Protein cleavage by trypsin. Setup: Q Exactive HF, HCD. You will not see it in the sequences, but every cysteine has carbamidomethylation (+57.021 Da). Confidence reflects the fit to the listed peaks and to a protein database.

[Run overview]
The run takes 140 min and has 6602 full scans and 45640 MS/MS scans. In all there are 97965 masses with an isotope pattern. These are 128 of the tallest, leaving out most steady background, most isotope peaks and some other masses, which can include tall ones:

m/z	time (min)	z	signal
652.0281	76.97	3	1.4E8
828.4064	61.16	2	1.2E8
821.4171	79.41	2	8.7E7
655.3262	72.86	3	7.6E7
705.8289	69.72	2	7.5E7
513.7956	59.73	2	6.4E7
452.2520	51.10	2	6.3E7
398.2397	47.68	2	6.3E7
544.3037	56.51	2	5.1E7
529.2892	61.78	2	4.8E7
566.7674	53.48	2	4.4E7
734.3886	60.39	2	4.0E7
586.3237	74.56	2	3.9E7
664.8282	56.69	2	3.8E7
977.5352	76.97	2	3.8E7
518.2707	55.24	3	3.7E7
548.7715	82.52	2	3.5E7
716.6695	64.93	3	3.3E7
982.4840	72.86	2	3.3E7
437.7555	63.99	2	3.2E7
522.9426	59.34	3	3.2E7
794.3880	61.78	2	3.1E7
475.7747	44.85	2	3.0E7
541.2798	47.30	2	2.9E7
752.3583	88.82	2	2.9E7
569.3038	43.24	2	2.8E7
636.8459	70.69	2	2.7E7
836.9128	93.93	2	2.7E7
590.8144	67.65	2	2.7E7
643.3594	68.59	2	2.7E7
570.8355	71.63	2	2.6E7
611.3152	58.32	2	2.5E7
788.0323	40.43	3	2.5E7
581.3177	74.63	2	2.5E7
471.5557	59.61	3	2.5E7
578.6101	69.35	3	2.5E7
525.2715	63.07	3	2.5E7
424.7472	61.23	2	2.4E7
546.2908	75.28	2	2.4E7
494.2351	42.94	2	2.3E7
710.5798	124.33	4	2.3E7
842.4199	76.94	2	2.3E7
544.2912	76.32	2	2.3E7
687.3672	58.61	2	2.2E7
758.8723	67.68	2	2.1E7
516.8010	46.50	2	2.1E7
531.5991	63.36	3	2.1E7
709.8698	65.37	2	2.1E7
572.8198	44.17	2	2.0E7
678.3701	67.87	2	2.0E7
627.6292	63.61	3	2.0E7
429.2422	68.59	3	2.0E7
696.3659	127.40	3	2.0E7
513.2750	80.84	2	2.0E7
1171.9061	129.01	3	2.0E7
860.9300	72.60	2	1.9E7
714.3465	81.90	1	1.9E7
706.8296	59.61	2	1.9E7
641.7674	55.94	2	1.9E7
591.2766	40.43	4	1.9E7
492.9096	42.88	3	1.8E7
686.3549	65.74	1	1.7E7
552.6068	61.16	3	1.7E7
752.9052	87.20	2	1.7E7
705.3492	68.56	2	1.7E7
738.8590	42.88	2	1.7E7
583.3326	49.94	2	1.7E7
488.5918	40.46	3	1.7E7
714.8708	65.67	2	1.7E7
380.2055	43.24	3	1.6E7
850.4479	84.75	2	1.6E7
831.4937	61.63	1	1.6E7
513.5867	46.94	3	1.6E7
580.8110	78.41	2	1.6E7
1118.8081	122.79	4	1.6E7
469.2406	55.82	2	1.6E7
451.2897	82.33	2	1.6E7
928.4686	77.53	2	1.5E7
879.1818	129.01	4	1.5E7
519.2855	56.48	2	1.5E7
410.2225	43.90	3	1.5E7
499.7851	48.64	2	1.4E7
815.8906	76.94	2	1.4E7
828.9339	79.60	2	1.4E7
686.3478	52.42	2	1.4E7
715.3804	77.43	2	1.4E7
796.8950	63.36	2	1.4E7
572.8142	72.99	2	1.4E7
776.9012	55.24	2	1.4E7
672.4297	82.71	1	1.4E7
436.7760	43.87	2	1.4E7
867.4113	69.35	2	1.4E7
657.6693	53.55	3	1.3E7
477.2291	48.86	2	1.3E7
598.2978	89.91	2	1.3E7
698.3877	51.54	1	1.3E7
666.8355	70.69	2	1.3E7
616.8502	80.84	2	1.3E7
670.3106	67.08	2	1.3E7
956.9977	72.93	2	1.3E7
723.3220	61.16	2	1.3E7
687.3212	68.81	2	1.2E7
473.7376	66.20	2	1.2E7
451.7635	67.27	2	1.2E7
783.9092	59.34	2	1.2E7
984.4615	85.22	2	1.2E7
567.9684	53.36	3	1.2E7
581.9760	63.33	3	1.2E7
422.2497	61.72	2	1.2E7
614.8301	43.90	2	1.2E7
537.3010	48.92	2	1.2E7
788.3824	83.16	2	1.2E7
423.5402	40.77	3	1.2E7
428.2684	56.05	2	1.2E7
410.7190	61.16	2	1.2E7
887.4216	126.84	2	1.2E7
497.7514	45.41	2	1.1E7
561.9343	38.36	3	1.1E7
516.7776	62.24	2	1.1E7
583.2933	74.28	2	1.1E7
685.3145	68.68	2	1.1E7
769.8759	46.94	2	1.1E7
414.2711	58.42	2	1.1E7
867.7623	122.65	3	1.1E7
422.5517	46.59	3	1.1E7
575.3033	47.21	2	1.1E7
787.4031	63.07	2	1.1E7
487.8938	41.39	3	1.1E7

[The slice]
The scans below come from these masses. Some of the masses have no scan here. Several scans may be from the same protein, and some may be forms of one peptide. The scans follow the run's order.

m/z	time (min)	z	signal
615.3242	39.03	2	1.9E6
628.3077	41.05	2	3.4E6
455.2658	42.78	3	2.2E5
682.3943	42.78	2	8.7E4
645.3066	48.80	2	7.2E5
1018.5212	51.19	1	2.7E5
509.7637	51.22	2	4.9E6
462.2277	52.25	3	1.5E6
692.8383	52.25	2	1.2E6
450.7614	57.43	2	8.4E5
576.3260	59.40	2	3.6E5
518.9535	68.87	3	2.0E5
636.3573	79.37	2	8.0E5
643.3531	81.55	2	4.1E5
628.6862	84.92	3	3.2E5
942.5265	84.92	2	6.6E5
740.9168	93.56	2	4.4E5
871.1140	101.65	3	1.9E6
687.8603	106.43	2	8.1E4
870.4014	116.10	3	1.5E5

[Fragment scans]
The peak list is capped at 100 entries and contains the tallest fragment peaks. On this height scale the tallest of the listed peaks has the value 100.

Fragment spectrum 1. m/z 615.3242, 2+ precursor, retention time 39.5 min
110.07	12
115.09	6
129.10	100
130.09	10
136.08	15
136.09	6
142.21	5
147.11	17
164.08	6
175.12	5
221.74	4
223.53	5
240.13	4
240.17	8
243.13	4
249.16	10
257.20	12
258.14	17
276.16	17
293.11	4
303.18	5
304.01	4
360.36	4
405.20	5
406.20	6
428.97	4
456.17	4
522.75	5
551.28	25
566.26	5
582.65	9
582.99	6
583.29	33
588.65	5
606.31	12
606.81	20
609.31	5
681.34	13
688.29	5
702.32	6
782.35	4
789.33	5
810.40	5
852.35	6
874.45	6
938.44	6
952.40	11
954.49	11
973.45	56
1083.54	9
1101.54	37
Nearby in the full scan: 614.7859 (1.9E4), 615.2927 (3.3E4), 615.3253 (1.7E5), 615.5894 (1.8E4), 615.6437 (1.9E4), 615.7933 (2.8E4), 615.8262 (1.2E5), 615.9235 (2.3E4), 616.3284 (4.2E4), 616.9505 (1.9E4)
Assignments: y(1) (147.11), y(2) (276.16), y(3) (405.20), y(7) (973.45), y(8) (1101.54), y(8)++ (551.28), b(2) (257.20), b(7) (954.49), b(8) (1083.54), y(1)-H2O (129.10), y(1)-NH3 (130.09), y(2)-H2O (258.14), b(2)-NH3 (240.17), precursor-NH3++ (606.81), int YE (293.11), int LYE (406.20), immonium Y (136.08)
Peptide call: KKLYEYEEK
Conf.: 80%

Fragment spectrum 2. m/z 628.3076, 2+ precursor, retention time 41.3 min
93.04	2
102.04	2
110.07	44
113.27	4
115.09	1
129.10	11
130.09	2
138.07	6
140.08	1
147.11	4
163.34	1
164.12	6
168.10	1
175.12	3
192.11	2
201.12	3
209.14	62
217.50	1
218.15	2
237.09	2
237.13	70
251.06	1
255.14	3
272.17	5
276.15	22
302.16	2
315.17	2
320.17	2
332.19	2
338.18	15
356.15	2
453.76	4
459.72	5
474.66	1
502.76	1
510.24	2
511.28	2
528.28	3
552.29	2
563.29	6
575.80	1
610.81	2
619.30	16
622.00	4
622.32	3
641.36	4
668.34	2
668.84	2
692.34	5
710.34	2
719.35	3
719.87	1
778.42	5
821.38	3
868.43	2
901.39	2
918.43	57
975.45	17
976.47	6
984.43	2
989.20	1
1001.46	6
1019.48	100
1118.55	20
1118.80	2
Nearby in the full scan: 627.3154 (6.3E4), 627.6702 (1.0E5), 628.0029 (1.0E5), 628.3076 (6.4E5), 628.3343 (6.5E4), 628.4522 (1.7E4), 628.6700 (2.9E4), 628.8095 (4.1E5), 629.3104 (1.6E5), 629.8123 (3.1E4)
Assignments: y(1) (175.12), y(5)++ (302.16), y(7) (821.38), y(8) (918.43), y(8)++ (459.72), y(9) (1019.48), y(9)++ (510.24), y(10) (1118.55), b(2) (237.13), b(3) (338.18), y(9)-H2O (1001.46), b(3)-H2O (320.17), a(2) (209.14), precursor-H2O++ (619.30), int VT (201.12), immonium H (110.07)
Peptide call: HVTPM(+15.99)AAVEER
Conf.: 75%

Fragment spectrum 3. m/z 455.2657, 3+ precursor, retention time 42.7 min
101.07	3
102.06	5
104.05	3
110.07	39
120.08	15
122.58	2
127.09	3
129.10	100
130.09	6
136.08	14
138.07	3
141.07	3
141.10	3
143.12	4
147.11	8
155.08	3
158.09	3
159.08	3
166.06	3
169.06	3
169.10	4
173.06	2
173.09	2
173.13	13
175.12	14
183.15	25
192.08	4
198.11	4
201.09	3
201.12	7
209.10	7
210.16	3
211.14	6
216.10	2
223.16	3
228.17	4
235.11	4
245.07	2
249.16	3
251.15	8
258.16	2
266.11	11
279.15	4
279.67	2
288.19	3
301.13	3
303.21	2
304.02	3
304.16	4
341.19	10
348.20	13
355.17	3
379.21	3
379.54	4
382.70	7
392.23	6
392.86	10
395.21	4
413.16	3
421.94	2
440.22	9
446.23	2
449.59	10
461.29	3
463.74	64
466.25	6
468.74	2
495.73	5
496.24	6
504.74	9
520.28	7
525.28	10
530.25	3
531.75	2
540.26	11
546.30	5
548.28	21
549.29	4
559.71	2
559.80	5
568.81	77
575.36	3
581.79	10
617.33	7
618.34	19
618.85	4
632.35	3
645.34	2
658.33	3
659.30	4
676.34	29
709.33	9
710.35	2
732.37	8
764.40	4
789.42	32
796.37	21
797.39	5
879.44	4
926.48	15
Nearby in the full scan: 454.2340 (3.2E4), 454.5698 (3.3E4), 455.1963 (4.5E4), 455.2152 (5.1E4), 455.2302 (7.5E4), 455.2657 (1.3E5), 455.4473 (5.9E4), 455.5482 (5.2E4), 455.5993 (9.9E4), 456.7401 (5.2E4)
Assignments: y(1) (175.12), y(5) (548.28), y(6) (676.34), y(7) (789.42), y(7)++ (395.21), y(8) (926.48), y(8)++ (463.74), y(9)++ (520.28), y(10)++ (568.81), y(10)+++ (379.54), y(11)++ (618.34), b(2) (228.17), b(5) (575.36), b(5)++ (288.19), y(1)-NH3 (158.09), y(6)-H2O (658.33), y(10)-H2O++ (559.80), b(2)-H2O (210.16), b(2)-NH3 (211.14), b(5)-NH3++ (279.67), precursor-NH3+++ (449.59), int SA-H2O (141.07), int SA (159.08), int IH-CO (223.16), int IH (251.15), int PIH (348.20), int HLQ (379.21), immonium Q (101.07), immonium H (110.07)
Peptide call: KVPIHLQSAQSR
Conf.: 99%

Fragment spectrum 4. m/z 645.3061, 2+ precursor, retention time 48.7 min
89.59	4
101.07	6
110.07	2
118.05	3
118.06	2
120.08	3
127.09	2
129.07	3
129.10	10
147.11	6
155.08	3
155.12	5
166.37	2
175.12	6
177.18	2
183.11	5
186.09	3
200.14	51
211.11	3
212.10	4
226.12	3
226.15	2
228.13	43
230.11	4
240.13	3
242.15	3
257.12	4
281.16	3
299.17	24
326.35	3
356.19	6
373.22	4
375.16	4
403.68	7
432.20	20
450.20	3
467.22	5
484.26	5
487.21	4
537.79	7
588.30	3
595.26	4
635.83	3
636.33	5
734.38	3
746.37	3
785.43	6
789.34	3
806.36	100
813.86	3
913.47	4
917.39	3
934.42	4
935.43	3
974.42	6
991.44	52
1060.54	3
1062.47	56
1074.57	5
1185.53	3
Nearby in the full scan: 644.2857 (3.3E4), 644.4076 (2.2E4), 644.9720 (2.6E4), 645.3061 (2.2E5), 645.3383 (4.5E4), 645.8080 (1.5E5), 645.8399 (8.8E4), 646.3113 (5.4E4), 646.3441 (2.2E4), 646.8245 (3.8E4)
Assignments: y(1) (175.12), y(3) (432.20), y(4) (595.26), y(6) (806.36), y(6)++ (403.68), y(7) (934.42), y(8) (991.44), y(9) (1062.47), b(2) (228.13), b(3) (299.17), b(4) (356.19), b(5) (484.26), y(6)-NH3 (789.34), y(7)-NH3 (917.39), y(8)-NH3 (974.42), b(2)-NH3 (211.11), b(3)-H2O (281.16), b(5)-NH3 (467.22), a(2) (200.14), int AG (129.07), int GQ (186.09), int PN (212.10), int QP (226.12), int LAG (242.15), int AGQ (257.12), int PNY (375.16), immonium Q (101.07)
Peptide call: NLAGQPNYPCR
Conf.: 99%

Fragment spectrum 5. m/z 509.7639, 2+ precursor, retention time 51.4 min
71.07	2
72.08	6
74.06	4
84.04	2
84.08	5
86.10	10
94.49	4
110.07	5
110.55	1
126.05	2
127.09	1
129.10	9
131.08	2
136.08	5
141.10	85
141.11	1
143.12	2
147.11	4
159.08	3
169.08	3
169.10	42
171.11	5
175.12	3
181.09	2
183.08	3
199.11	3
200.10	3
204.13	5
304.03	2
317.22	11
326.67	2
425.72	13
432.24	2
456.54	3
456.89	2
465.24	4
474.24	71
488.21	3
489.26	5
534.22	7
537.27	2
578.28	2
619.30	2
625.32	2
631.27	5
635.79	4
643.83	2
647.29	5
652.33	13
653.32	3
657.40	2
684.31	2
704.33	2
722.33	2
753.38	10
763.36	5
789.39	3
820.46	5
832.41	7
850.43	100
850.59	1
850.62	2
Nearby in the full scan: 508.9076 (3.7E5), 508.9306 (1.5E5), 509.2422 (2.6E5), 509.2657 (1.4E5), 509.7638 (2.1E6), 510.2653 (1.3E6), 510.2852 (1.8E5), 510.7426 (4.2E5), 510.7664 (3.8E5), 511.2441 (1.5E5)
Assignments: y(1) (147.11), y(2) (204.13), y(3) (317.22), y(4) (432.24), y(5) (489.26), y(6) (652.33), y(7) (753.38), y(8) (850.43), y(8)++ (425.72), y(9)++ (474.24), b(2) (169.10), y(1)-H2O (129.10), y(8)-H2O (832.41), y(9)-H2O++ (465.24), a(2) (141.10), int LG-CO (143.12), int LG (171.11), int PT (199.11), int PTYGD (534.22), int PPTYGD (631.27), immonium T (74.06), immonium K-NH3 (84.08), immonium L/I (86.10), immonium Y (136.08)
Peptide call: APPTYGDLGK
Conf.: 99%

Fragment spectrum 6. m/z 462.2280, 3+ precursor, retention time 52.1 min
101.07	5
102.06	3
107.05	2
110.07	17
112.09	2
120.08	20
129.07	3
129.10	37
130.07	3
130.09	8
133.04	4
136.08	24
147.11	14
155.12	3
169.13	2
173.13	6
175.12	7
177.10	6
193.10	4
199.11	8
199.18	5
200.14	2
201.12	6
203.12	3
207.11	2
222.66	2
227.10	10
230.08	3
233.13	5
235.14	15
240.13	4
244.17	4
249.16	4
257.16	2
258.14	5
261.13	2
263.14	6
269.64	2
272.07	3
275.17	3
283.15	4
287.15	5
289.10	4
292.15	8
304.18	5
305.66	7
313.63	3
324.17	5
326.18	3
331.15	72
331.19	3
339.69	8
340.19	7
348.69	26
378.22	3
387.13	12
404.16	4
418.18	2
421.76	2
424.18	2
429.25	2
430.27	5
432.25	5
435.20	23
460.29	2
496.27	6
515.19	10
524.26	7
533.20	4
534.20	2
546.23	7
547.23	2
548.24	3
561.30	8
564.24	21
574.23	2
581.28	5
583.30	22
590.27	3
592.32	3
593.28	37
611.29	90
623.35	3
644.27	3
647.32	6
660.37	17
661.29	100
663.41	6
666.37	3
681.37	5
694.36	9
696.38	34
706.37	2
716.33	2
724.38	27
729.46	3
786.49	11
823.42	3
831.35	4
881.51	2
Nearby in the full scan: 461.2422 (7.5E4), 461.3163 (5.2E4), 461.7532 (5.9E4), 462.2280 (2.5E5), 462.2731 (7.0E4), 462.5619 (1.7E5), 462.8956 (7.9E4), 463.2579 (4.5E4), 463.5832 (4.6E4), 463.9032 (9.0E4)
Assignments: y(1) (147.11), y(2) (275.17), y(3) (435.20), y(4) (564.24), y(5) (661.29), y(5)++ (331.15), b(2) (304.18), b(4) (524.26), b(5) (611.29), b(6) (724.38), y(1)-H2O (129.10), y(1)-NH3 (130.09), y(2)-H2O (257.16), y(2)-NH3 (258.14), y(3)-NH3 (418.18), y(4)-H2O (546.23), y(5)-NH3 (644.27), b(2)-NH3 (287.15), b(5)-H2O (593.28), b(6)-H2O (706.37), a(4) (496.27), a(5) (583.30), a(6) (696.38), int SI-CO (173.13), int PE-CO (199.11), int SI (201.12), int PE (227.10), int CQ (289.10), int IPE (340.19), int PEC (387.13), int PECQ (515.19), immonium Q (101.07), immonium E (102.06), immonium R-NH3 (112.09), immonium F (120.08), immonium C(cam) (133.04), immonium Y (136.08)
Peptide call: FRGYSIPECQK
Conf.: 50%
Other possibilities: FRGYSLPECQK 50%

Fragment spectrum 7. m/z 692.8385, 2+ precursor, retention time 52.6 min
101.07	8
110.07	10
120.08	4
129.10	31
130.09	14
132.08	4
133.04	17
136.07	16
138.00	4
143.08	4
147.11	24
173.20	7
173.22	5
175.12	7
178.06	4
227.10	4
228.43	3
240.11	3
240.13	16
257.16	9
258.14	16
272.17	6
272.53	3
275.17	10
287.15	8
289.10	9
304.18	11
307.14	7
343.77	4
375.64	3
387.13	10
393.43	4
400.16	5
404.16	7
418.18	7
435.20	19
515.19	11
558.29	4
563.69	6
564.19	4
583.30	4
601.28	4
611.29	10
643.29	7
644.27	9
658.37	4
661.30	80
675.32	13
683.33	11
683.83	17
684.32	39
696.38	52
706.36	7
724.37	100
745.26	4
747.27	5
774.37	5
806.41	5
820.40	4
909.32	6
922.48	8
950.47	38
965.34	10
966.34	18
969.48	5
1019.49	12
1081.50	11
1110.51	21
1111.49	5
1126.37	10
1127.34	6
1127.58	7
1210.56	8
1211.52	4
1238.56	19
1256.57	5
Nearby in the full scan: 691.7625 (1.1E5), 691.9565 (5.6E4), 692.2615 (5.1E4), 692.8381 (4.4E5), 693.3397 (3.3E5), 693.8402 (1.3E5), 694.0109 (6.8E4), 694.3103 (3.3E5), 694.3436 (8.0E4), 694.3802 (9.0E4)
Assignments: y(1) (147.11), y(2) (275.17), y(3) (435.20), y(5) (661.30), y(9) (1081.50), b(2) (304.18), b(5) (611.29), b(6) (724.37), b(8) (950.47), b(9) (1110.51), b(10) (1238.56), y(1)-H2O (129.10), y(1)-NH3 (130.09), y(2)-H2O (257.16), y(2)-NH3 (258.14), y(3)-NH3 (418.18), y(5)-NH3 (644.27), b(2)-NH3 (287.15), b(6)-H2O (706.36), a(6) (696.38), a(8) (922.48), a(10) (1210.56), precursor-H2O++ (683.83), precursor-NH3++ (684.32), int PE (227.10), int CQ (289.10), int PEC (387.13), int PECQ (515.19), immonium Q (101.07), immonium F (120.08), immonium C(cam) (133.04), immonium Y (136.07)
Peptide call: FRGYSIPECQK
Conf.: 50%
Other possibilities: FRGYSLPECQK 50%

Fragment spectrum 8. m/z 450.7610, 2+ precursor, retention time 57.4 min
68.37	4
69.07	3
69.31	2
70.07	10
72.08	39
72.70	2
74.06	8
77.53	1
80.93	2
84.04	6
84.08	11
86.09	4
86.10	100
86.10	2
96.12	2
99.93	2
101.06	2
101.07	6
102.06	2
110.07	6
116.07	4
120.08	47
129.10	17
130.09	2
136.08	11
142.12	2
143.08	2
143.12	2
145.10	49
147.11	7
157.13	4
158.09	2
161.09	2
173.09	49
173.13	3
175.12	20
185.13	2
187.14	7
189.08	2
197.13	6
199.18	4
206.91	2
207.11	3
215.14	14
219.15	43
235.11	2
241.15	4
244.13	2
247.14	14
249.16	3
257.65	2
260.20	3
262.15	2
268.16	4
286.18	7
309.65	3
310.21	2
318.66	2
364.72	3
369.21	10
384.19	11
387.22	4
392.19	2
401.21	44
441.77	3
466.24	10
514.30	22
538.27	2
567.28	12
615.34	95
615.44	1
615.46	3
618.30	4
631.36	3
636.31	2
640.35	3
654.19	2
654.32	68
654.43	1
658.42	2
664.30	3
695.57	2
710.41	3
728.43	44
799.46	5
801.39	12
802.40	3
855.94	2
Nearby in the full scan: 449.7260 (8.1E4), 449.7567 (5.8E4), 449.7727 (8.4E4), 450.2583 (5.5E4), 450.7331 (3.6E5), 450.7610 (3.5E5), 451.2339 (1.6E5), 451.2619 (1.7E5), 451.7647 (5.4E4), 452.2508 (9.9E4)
Assignments: y(1) (175.12), y(3) (401.21), y(4) (514.30), y(4)++ (257.65), y(5) (615.34), y(6) (728.43), y(6)++ (364.72), y(7) (799.46), b(2) (173.09), b(3) (286.18), b(4) (387.22), y(1)-NH3 (158.09), y(3)-NH3 (384.19), y(6)-H2O (710.41), b(3)-H2O (268.16), b(4)-H2O (369.21), a(1) (74.06), a(2) (145.10), int AI-CO (157.13), int AI (185.13), int IT-CO (187.14), int IT-H2O (197.13), int IT (215.14), immonium P (70.07), immonium E-H2O (84.04), immonium L/I (86.10), immonium E (102.06)
Peptide call: TAITIPER
Conf.: 99%

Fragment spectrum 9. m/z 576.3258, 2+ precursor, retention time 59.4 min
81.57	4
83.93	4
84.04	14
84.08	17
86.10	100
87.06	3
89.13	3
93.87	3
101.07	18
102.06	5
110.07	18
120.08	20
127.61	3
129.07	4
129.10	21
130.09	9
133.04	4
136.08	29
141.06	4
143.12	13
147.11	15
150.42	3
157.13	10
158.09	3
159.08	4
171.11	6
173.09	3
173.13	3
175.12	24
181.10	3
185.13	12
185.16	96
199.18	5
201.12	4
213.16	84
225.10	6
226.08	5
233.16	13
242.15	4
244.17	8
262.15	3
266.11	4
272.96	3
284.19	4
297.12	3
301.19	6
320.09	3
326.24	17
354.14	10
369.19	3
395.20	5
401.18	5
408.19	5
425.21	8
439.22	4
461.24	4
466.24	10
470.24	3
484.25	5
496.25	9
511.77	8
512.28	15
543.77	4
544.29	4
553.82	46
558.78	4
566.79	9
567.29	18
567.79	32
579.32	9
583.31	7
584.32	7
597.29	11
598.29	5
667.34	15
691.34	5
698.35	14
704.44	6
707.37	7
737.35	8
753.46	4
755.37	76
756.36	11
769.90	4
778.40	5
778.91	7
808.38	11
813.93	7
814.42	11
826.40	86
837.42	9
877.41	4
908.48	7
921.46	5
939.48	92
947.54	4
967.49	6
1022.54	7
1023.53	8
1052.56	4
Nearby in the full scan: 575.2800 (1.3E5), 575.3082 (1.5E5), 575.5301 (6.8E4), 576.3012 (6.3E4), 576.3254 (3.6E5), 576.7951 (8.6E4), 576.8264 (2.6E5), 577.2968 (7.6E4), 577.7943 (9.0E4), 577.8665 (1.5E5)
Assignments: y(1) (175.12), y(2) (262.15), y(3) (425.21), y(4) (496.25), y(5) (597.29), y(6) (698.35), y(7) (755.37), y(8) (826.40), y(9) (939.48), y(9)++ (470.24), y(10) (1052.56), b(2) (213.16), b(3) (326.24), y(1)-NH3 (158.09), y(3)-NH3 (408.19), y(7)-H2O (737.35), y(7)-H2O++ (369.19), y(8)-H2O (808.38), y(9)-H2O (921.46), y(9)-H2O++ (461.24), a(2) (185.16), int AG-CO (101.07), int AG (129.07), int GT-H2O (141.06), int IA-CO (157.13), int GT (159.08), int TA (173.09), int IA (185.13), int IAG (242.15), immonium L/I (86.10), immonium Y (136.08)
Peptide call: VIIAGTTAYSR
Conf.: 99%

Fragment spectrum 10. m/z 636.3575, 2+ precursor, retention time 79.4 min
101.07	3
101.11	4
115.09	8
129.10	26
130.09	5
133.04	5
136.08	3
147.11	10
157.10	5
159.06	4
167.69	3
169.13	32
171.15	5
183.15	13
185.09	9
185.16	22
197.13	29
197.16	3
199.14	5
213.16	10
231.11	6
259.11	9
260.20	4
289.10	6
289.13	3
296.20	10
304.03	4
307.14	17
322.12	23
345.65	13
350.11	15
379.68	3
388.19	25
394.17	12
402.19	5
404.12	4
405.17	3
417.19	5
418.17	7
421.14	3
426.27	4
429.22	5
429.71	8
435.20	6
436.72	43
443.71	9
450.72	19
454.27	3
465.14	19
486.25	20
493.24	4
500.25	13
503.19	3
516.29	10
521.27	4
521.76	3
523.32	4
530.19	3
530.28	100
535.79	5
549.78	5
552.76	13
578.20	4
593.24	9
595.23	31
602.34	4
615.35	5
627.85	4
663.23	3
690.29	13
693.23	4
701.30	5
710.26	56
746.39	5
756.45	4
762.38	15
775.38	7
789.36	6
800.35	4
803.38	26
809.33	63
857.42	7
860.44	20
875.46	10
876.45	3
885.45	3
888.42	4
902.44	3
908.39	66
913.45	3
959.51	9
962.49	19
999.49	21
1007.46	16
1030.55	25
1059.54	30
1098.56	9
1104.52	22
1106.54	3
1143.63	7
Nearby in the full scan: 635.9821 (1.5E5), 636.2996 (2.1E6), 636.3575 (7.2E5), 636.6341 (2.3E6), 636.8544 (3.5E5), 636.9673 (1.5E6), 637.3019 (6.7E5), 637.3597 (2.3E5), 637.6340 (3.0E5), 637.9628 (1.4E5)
Assignments: y(1) (147.11), y(2) (260.20), y(5) (602.34), y(6) (762.38), y(7) (875.46), y(8) (962.49), y(9) (1059.54), y(9)++ (530.28), b(2) (213.16), b(8) (913.45), y(1)-H2O (129.10), y(1)-NH3 (130.09), y(9)-H2O++ (521.27), y(9)-NH3++ (521.76), a(2) (185.16), a(8) (885.45), immonium K (101.11), immonium C(cam) (133.04)
Peptide call: VLPSICNEVLK
Conf.: 95%

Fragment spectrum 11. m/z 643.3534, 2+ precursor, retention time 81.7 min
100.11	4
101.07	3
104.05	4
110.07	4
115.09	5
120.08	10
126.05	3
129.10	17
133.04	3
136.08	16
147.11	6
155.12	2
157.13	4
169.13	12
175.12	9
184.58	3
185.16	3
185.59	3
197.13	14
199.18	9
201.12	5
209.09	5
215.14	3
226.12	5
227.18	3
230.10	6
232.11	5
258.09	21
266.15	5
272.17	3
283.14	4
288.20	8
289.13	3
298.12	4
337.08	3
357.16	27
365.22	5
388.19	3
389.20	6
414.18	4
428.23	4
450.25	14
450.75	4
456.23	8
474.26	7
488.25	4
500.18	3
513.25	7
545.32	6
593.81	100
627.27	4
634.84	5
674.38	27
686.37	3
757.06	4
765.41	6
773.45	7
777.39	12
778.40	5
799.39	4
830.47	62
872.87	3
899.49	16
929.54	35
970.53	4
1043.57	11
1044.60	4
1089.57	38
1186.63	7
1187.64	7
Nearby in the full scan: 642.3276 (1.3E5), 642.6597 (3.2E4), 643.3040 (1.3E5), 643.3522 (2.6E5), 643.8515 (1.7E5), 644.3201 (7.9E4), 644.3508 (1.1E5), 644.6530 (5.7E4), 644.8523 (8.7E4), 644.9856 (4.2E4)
Assignments: y(1) (175.12), y(4) (474.26), y(6) (674.38), y(7) (773.45), y(8) (830.47), y(9) (929.54), y(10) (1089.57), y(11) (1186.63), y(11)++ (593.81), b(2) (197.13), b(3) (357.16), b(4) (456.23), b(5) (513.25), a(2) (169.13), a(4) (428.23), precursor-NH3++ (634.84), int SI (201.12), int PC-CO (230.10), int PC (258.09), int PCVG (414.18), immonium C(cam) (133.04), y(11) isotope (1187.64)
Peptide call: VPCVGVSIGIER
Conf.: 85%

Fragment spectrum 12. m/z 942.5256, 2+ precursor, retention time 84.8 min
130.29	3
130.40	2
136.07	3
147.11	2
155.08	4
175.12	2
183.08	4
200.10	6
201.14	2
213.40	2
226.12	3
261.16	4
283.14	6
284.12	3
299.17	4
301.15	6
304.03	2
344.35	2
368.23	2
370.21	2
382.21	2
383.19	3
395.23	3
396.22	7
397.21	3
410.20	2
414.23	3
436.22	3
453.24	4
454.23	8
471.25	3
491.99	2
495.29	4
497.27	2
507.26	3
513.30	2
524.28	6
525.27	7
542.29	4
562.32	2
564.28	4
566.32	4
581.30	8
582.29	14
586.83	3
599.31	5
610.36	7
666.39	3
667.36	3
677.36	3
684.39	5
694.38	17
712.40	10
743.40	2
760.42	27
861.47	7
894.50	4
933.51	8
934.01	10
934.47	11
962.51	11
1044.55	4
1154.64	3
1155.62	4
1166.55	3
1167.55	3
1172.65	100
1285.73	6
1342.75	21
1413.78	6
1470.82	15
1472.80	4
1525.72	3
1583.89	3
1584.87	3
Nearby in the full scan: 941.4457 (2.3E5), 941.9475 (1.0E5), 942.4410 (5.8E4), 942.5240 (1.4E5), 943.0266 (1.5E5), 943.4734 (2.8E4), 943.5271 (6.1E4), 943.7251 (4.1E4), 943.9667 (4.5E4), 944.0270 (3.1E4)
Assignments: y(1) (147.11), y(2) (261.16), y(5) (562.32), y(7) (760.42), y(8) (861.47), y(9) (962.51), y(11) (1172.65), y(11)++ (586.83), y(12) (1285.73), y(13) (1342.75), y(14) (1413.78), y(15) (1470.82), y(16) (1583.89), b(2) (200.10), b(3) (301.15), b(4) (414.23), b(5) (471.25), b(6) (542.29), b(7) (599.31), b(8) (712.40), y(11)-H2O (1154.64), y(11)-NH3 (1155.62), b(2)-NH3 (183.08), b(3)-H2O (283.14), b(3)-NH3 (284.12), b(4)-H2O (396.22), b(4)-NH3 (397.21), b(5)-H2O (453.24), b(5)-NH3 (454.23), b(6)-H2O (524.28), b(6)-NH3 (525.27), b(7)-H2O (581.30), b(7)-NH3 (582.29), b(8)-H2O (694.38), precursor-H2O++ (933.51), precursor-NH3++ (934.01), int LGAG (299.17)
Peptide call: QATLGAGLPITTPTSTINK
Conf.: 99%

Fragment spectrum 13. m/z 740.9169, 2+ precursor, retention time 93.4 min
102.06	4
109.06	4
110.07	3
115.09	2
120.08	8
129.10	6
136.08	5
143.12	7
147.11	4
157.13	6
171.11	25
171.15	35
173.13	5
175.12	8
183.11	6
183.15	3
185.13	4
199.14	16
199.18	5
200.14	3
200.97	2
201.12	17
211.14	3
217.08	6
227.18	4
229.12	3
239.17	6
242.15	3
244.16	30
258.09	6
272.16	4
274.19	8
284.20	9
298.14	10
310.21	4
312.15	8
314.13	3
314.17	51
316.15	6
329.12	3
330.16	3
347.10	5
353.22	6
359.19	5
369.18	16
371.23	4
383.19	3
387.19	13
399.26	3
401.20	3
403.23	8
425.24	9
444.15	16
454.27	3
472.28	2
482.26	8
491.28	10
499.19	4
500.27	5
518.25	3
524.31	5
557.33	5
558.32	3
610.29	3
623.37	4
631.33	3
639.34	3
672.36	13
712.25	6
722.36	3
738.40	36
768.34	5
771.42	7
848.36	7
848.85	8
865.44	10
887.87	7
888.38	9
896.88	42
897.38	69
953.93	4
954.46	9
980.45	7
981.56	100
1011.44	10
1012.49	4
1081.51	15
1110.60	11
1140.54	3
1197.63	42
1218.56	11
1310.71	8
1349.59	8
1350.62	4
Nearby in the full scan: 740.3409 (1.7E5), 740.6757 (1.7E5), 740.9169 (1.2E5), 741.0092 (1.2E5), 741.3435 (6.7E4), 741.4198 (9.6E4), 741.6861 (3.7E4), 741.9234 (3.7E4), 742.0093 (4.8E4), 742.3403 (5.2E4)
Assignments: y(1) (147.11), y(2) (244.16), y(3) (359.19), y(5) (557.33), y(6) (672.36), y(7) (771.42), y(9) (981.56), y(9)++ (491.28), y(10) (1110.60), y(11) (1197.63), y(12) (1310.71), b(2) (171.11), b(3) (284.20), b(4) (371.23), b(5) (500.27), y(1)-H2O (129.10), b(4)-H2O (353.22), b(5)-H2O (482.26), a(2) (143.12), a(5) (472.28), int AIS (272.16), int VDP (312.15), int VDV (314.17), int ISE (330.16), int AISE (401.20), int PLVD (425.24), int PLVDV (524.31), immonium E (102.06)
Peptide call: VAISEPLVDVVDPK
Conf.: 99%

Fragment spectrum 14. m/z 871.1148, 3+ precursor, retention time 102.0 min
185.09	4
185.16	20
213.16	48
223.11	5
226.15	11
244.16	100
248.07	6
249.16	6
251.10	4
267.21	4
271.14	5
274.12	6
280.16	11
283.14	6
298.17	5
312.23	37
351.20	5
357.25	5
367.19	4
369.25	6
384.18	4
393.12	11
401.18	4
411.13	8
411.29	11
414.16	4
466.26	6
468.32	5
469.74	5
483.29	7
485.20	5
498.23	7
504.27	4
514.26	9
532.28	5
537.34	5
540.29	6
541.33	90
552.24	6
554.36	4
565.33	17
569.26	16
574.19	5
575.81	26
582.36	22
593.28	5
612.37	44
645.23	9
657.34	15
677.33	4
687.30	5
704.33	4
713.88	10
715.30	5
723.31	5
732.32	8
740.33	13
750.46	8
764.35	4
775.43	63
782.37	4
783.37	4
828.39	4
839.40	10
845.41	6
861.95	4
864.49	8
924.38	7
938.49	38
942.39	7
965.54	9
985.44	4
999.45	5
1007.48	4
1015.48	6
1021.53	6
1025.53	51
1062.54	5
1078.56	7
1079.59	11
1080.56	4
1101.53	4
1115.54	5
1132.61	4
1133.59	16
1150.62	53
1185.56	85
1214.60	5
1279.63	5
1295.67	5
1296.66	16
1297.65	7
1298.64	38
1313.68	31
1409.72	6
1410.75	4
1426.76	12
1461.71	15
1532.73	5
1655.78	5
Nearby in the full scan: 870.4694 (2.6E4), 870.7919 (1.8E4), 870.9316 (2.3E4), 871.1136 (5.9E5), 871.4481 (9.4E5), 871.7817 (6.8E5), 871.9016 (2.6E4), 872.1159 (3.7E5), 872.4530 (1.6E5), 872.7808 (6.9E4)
Assignments: nothing assigned
Peptide call: unassigned

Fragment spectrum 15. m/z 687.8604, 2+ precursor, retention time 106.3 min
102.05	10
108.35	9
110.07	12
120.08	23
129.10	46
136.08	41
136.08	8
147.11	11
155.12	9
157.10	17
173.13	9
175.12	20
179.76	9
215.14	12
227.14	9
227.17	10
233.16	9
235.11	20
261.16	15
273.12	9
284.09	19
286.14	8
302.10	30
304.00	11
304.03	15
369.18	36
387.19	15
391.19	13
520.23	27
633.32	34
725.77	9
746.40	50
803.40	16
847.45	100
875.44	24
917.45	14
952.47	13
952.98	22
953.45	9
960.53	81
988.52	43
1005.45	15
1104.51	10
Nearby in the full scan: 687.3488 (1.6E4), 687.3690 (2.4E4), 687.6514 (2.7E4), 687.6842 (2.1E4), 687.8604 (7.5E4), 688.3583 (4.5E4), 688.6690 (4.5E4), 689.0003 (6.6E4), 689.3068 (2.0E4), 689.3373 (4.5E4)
Assignments: y(1) (175.12), y(3) (391.19), y(4) (520.23), y(5) (633.32), y(6) (746.40), y(7) (847.45), y(8) (960.53), b(3) (302.10), b(3)-H2O (284.09), a(1) (102.05), int LT (215.14), int IL (227.17)
Peptide call: EGDILTLLESER
Conf.: 99%

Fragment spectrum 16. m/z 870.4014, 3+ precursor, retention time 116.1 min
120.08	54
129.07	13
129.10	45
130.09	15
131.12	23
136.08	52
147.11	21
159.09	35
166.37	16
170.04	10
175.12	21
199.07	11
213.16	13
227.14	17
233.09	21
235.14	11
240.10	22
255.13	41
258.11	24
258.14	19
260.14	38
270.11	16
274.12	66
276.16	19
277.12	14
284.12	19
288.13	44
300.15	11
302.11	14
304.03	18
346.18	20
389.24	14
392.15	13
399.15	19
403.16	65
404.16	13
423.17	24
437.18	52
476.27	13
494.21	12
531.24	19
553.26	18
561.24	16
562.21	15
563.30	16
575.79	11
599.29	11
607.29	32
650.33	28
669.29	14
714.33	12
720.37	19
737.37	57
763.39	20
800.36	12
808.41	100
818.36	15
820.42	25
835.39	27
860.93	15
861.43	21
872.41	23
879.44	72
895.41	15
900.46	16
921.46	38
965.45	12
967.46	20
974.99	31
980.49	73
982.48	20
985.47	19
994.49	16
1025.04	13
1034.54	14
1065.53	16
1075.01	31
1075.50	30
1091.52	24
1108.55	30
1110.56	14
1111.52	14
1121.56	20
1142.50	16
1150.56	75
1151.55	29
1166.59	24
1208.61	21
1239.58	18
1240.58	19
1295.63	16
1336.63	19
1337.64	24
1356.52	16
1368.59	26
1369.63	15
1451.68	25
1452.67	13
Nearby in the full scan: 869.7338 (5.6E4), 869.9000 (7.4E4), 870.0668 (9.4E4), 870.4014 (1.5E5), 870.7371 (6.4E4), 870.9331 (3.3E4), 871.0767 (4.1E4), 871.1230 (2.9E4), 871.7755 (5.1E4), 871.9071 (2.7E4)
Assignments: y(1) (147.11), y(2) (276.16), y(3) (389.24), y(4) (476.27), y(5) (563.30), y(6) (650.33), y(7) (737.37), y(8) (808.41), y(9) (879.44), y(10) (980.49), y(11) (1108.55), b(2) (274.12), b(3) (437.18), b(5) (607.29), b(6) (720.37), b(7) (835.39), b(8) (982.48), b(9) (1111.52), y(1)-H2O (129.10), y(1)-NH3 (130.09), y(2)-H2O (258.14), y(9)-H2O (861.43), y(11)-NH3 (1091.52), int ALD (300.15), int CYV (423.17), immonium F (120.08), immonium Y (136.08)
Peptide call: LCYVALDFENEM(+15.99)QTAASSSSLEK
Conf.: 99%

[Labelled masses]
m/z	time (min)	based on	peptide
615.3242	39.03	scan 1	KKLYEYEEK (uncertain)
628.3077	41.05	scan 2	HVTPM(+15.99)AAVEER (uncertain)
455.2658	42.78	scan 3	KVPIHLQSAQSR
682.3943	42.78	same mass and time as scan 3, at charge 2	KVPIHLQSAQSR
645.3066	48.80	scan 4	NLAGQPNYPCR
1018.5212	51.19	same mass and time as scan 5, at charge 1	APPTYGDLGK
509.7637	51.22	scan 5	APPTYGDLGK
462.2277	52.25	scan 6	FRGYSIPECQK (I or L uncertain)
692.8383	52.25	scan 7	FRGYSIPECQK (I or L uncertain)
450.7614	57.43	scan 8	TAITIPER
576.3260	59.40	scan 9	VIIAGTTAYSR
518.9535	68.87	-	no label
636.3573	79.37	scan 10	VLPSICNEVLK
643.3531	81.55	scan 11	VPCVGVSIGIER
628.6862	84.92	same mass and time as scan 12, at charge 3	QATLGAGLPITTPTSTINK
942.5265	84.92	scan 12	QATLGAGLPITTPTSTINK
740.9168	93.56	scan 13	VAISEPLVDVVDPK
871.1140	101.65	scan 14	no label
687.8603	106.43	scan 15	EGDILTLLESER
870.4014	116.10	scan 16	LCYVALDFENEM(+15.99)QTAASSSSLEK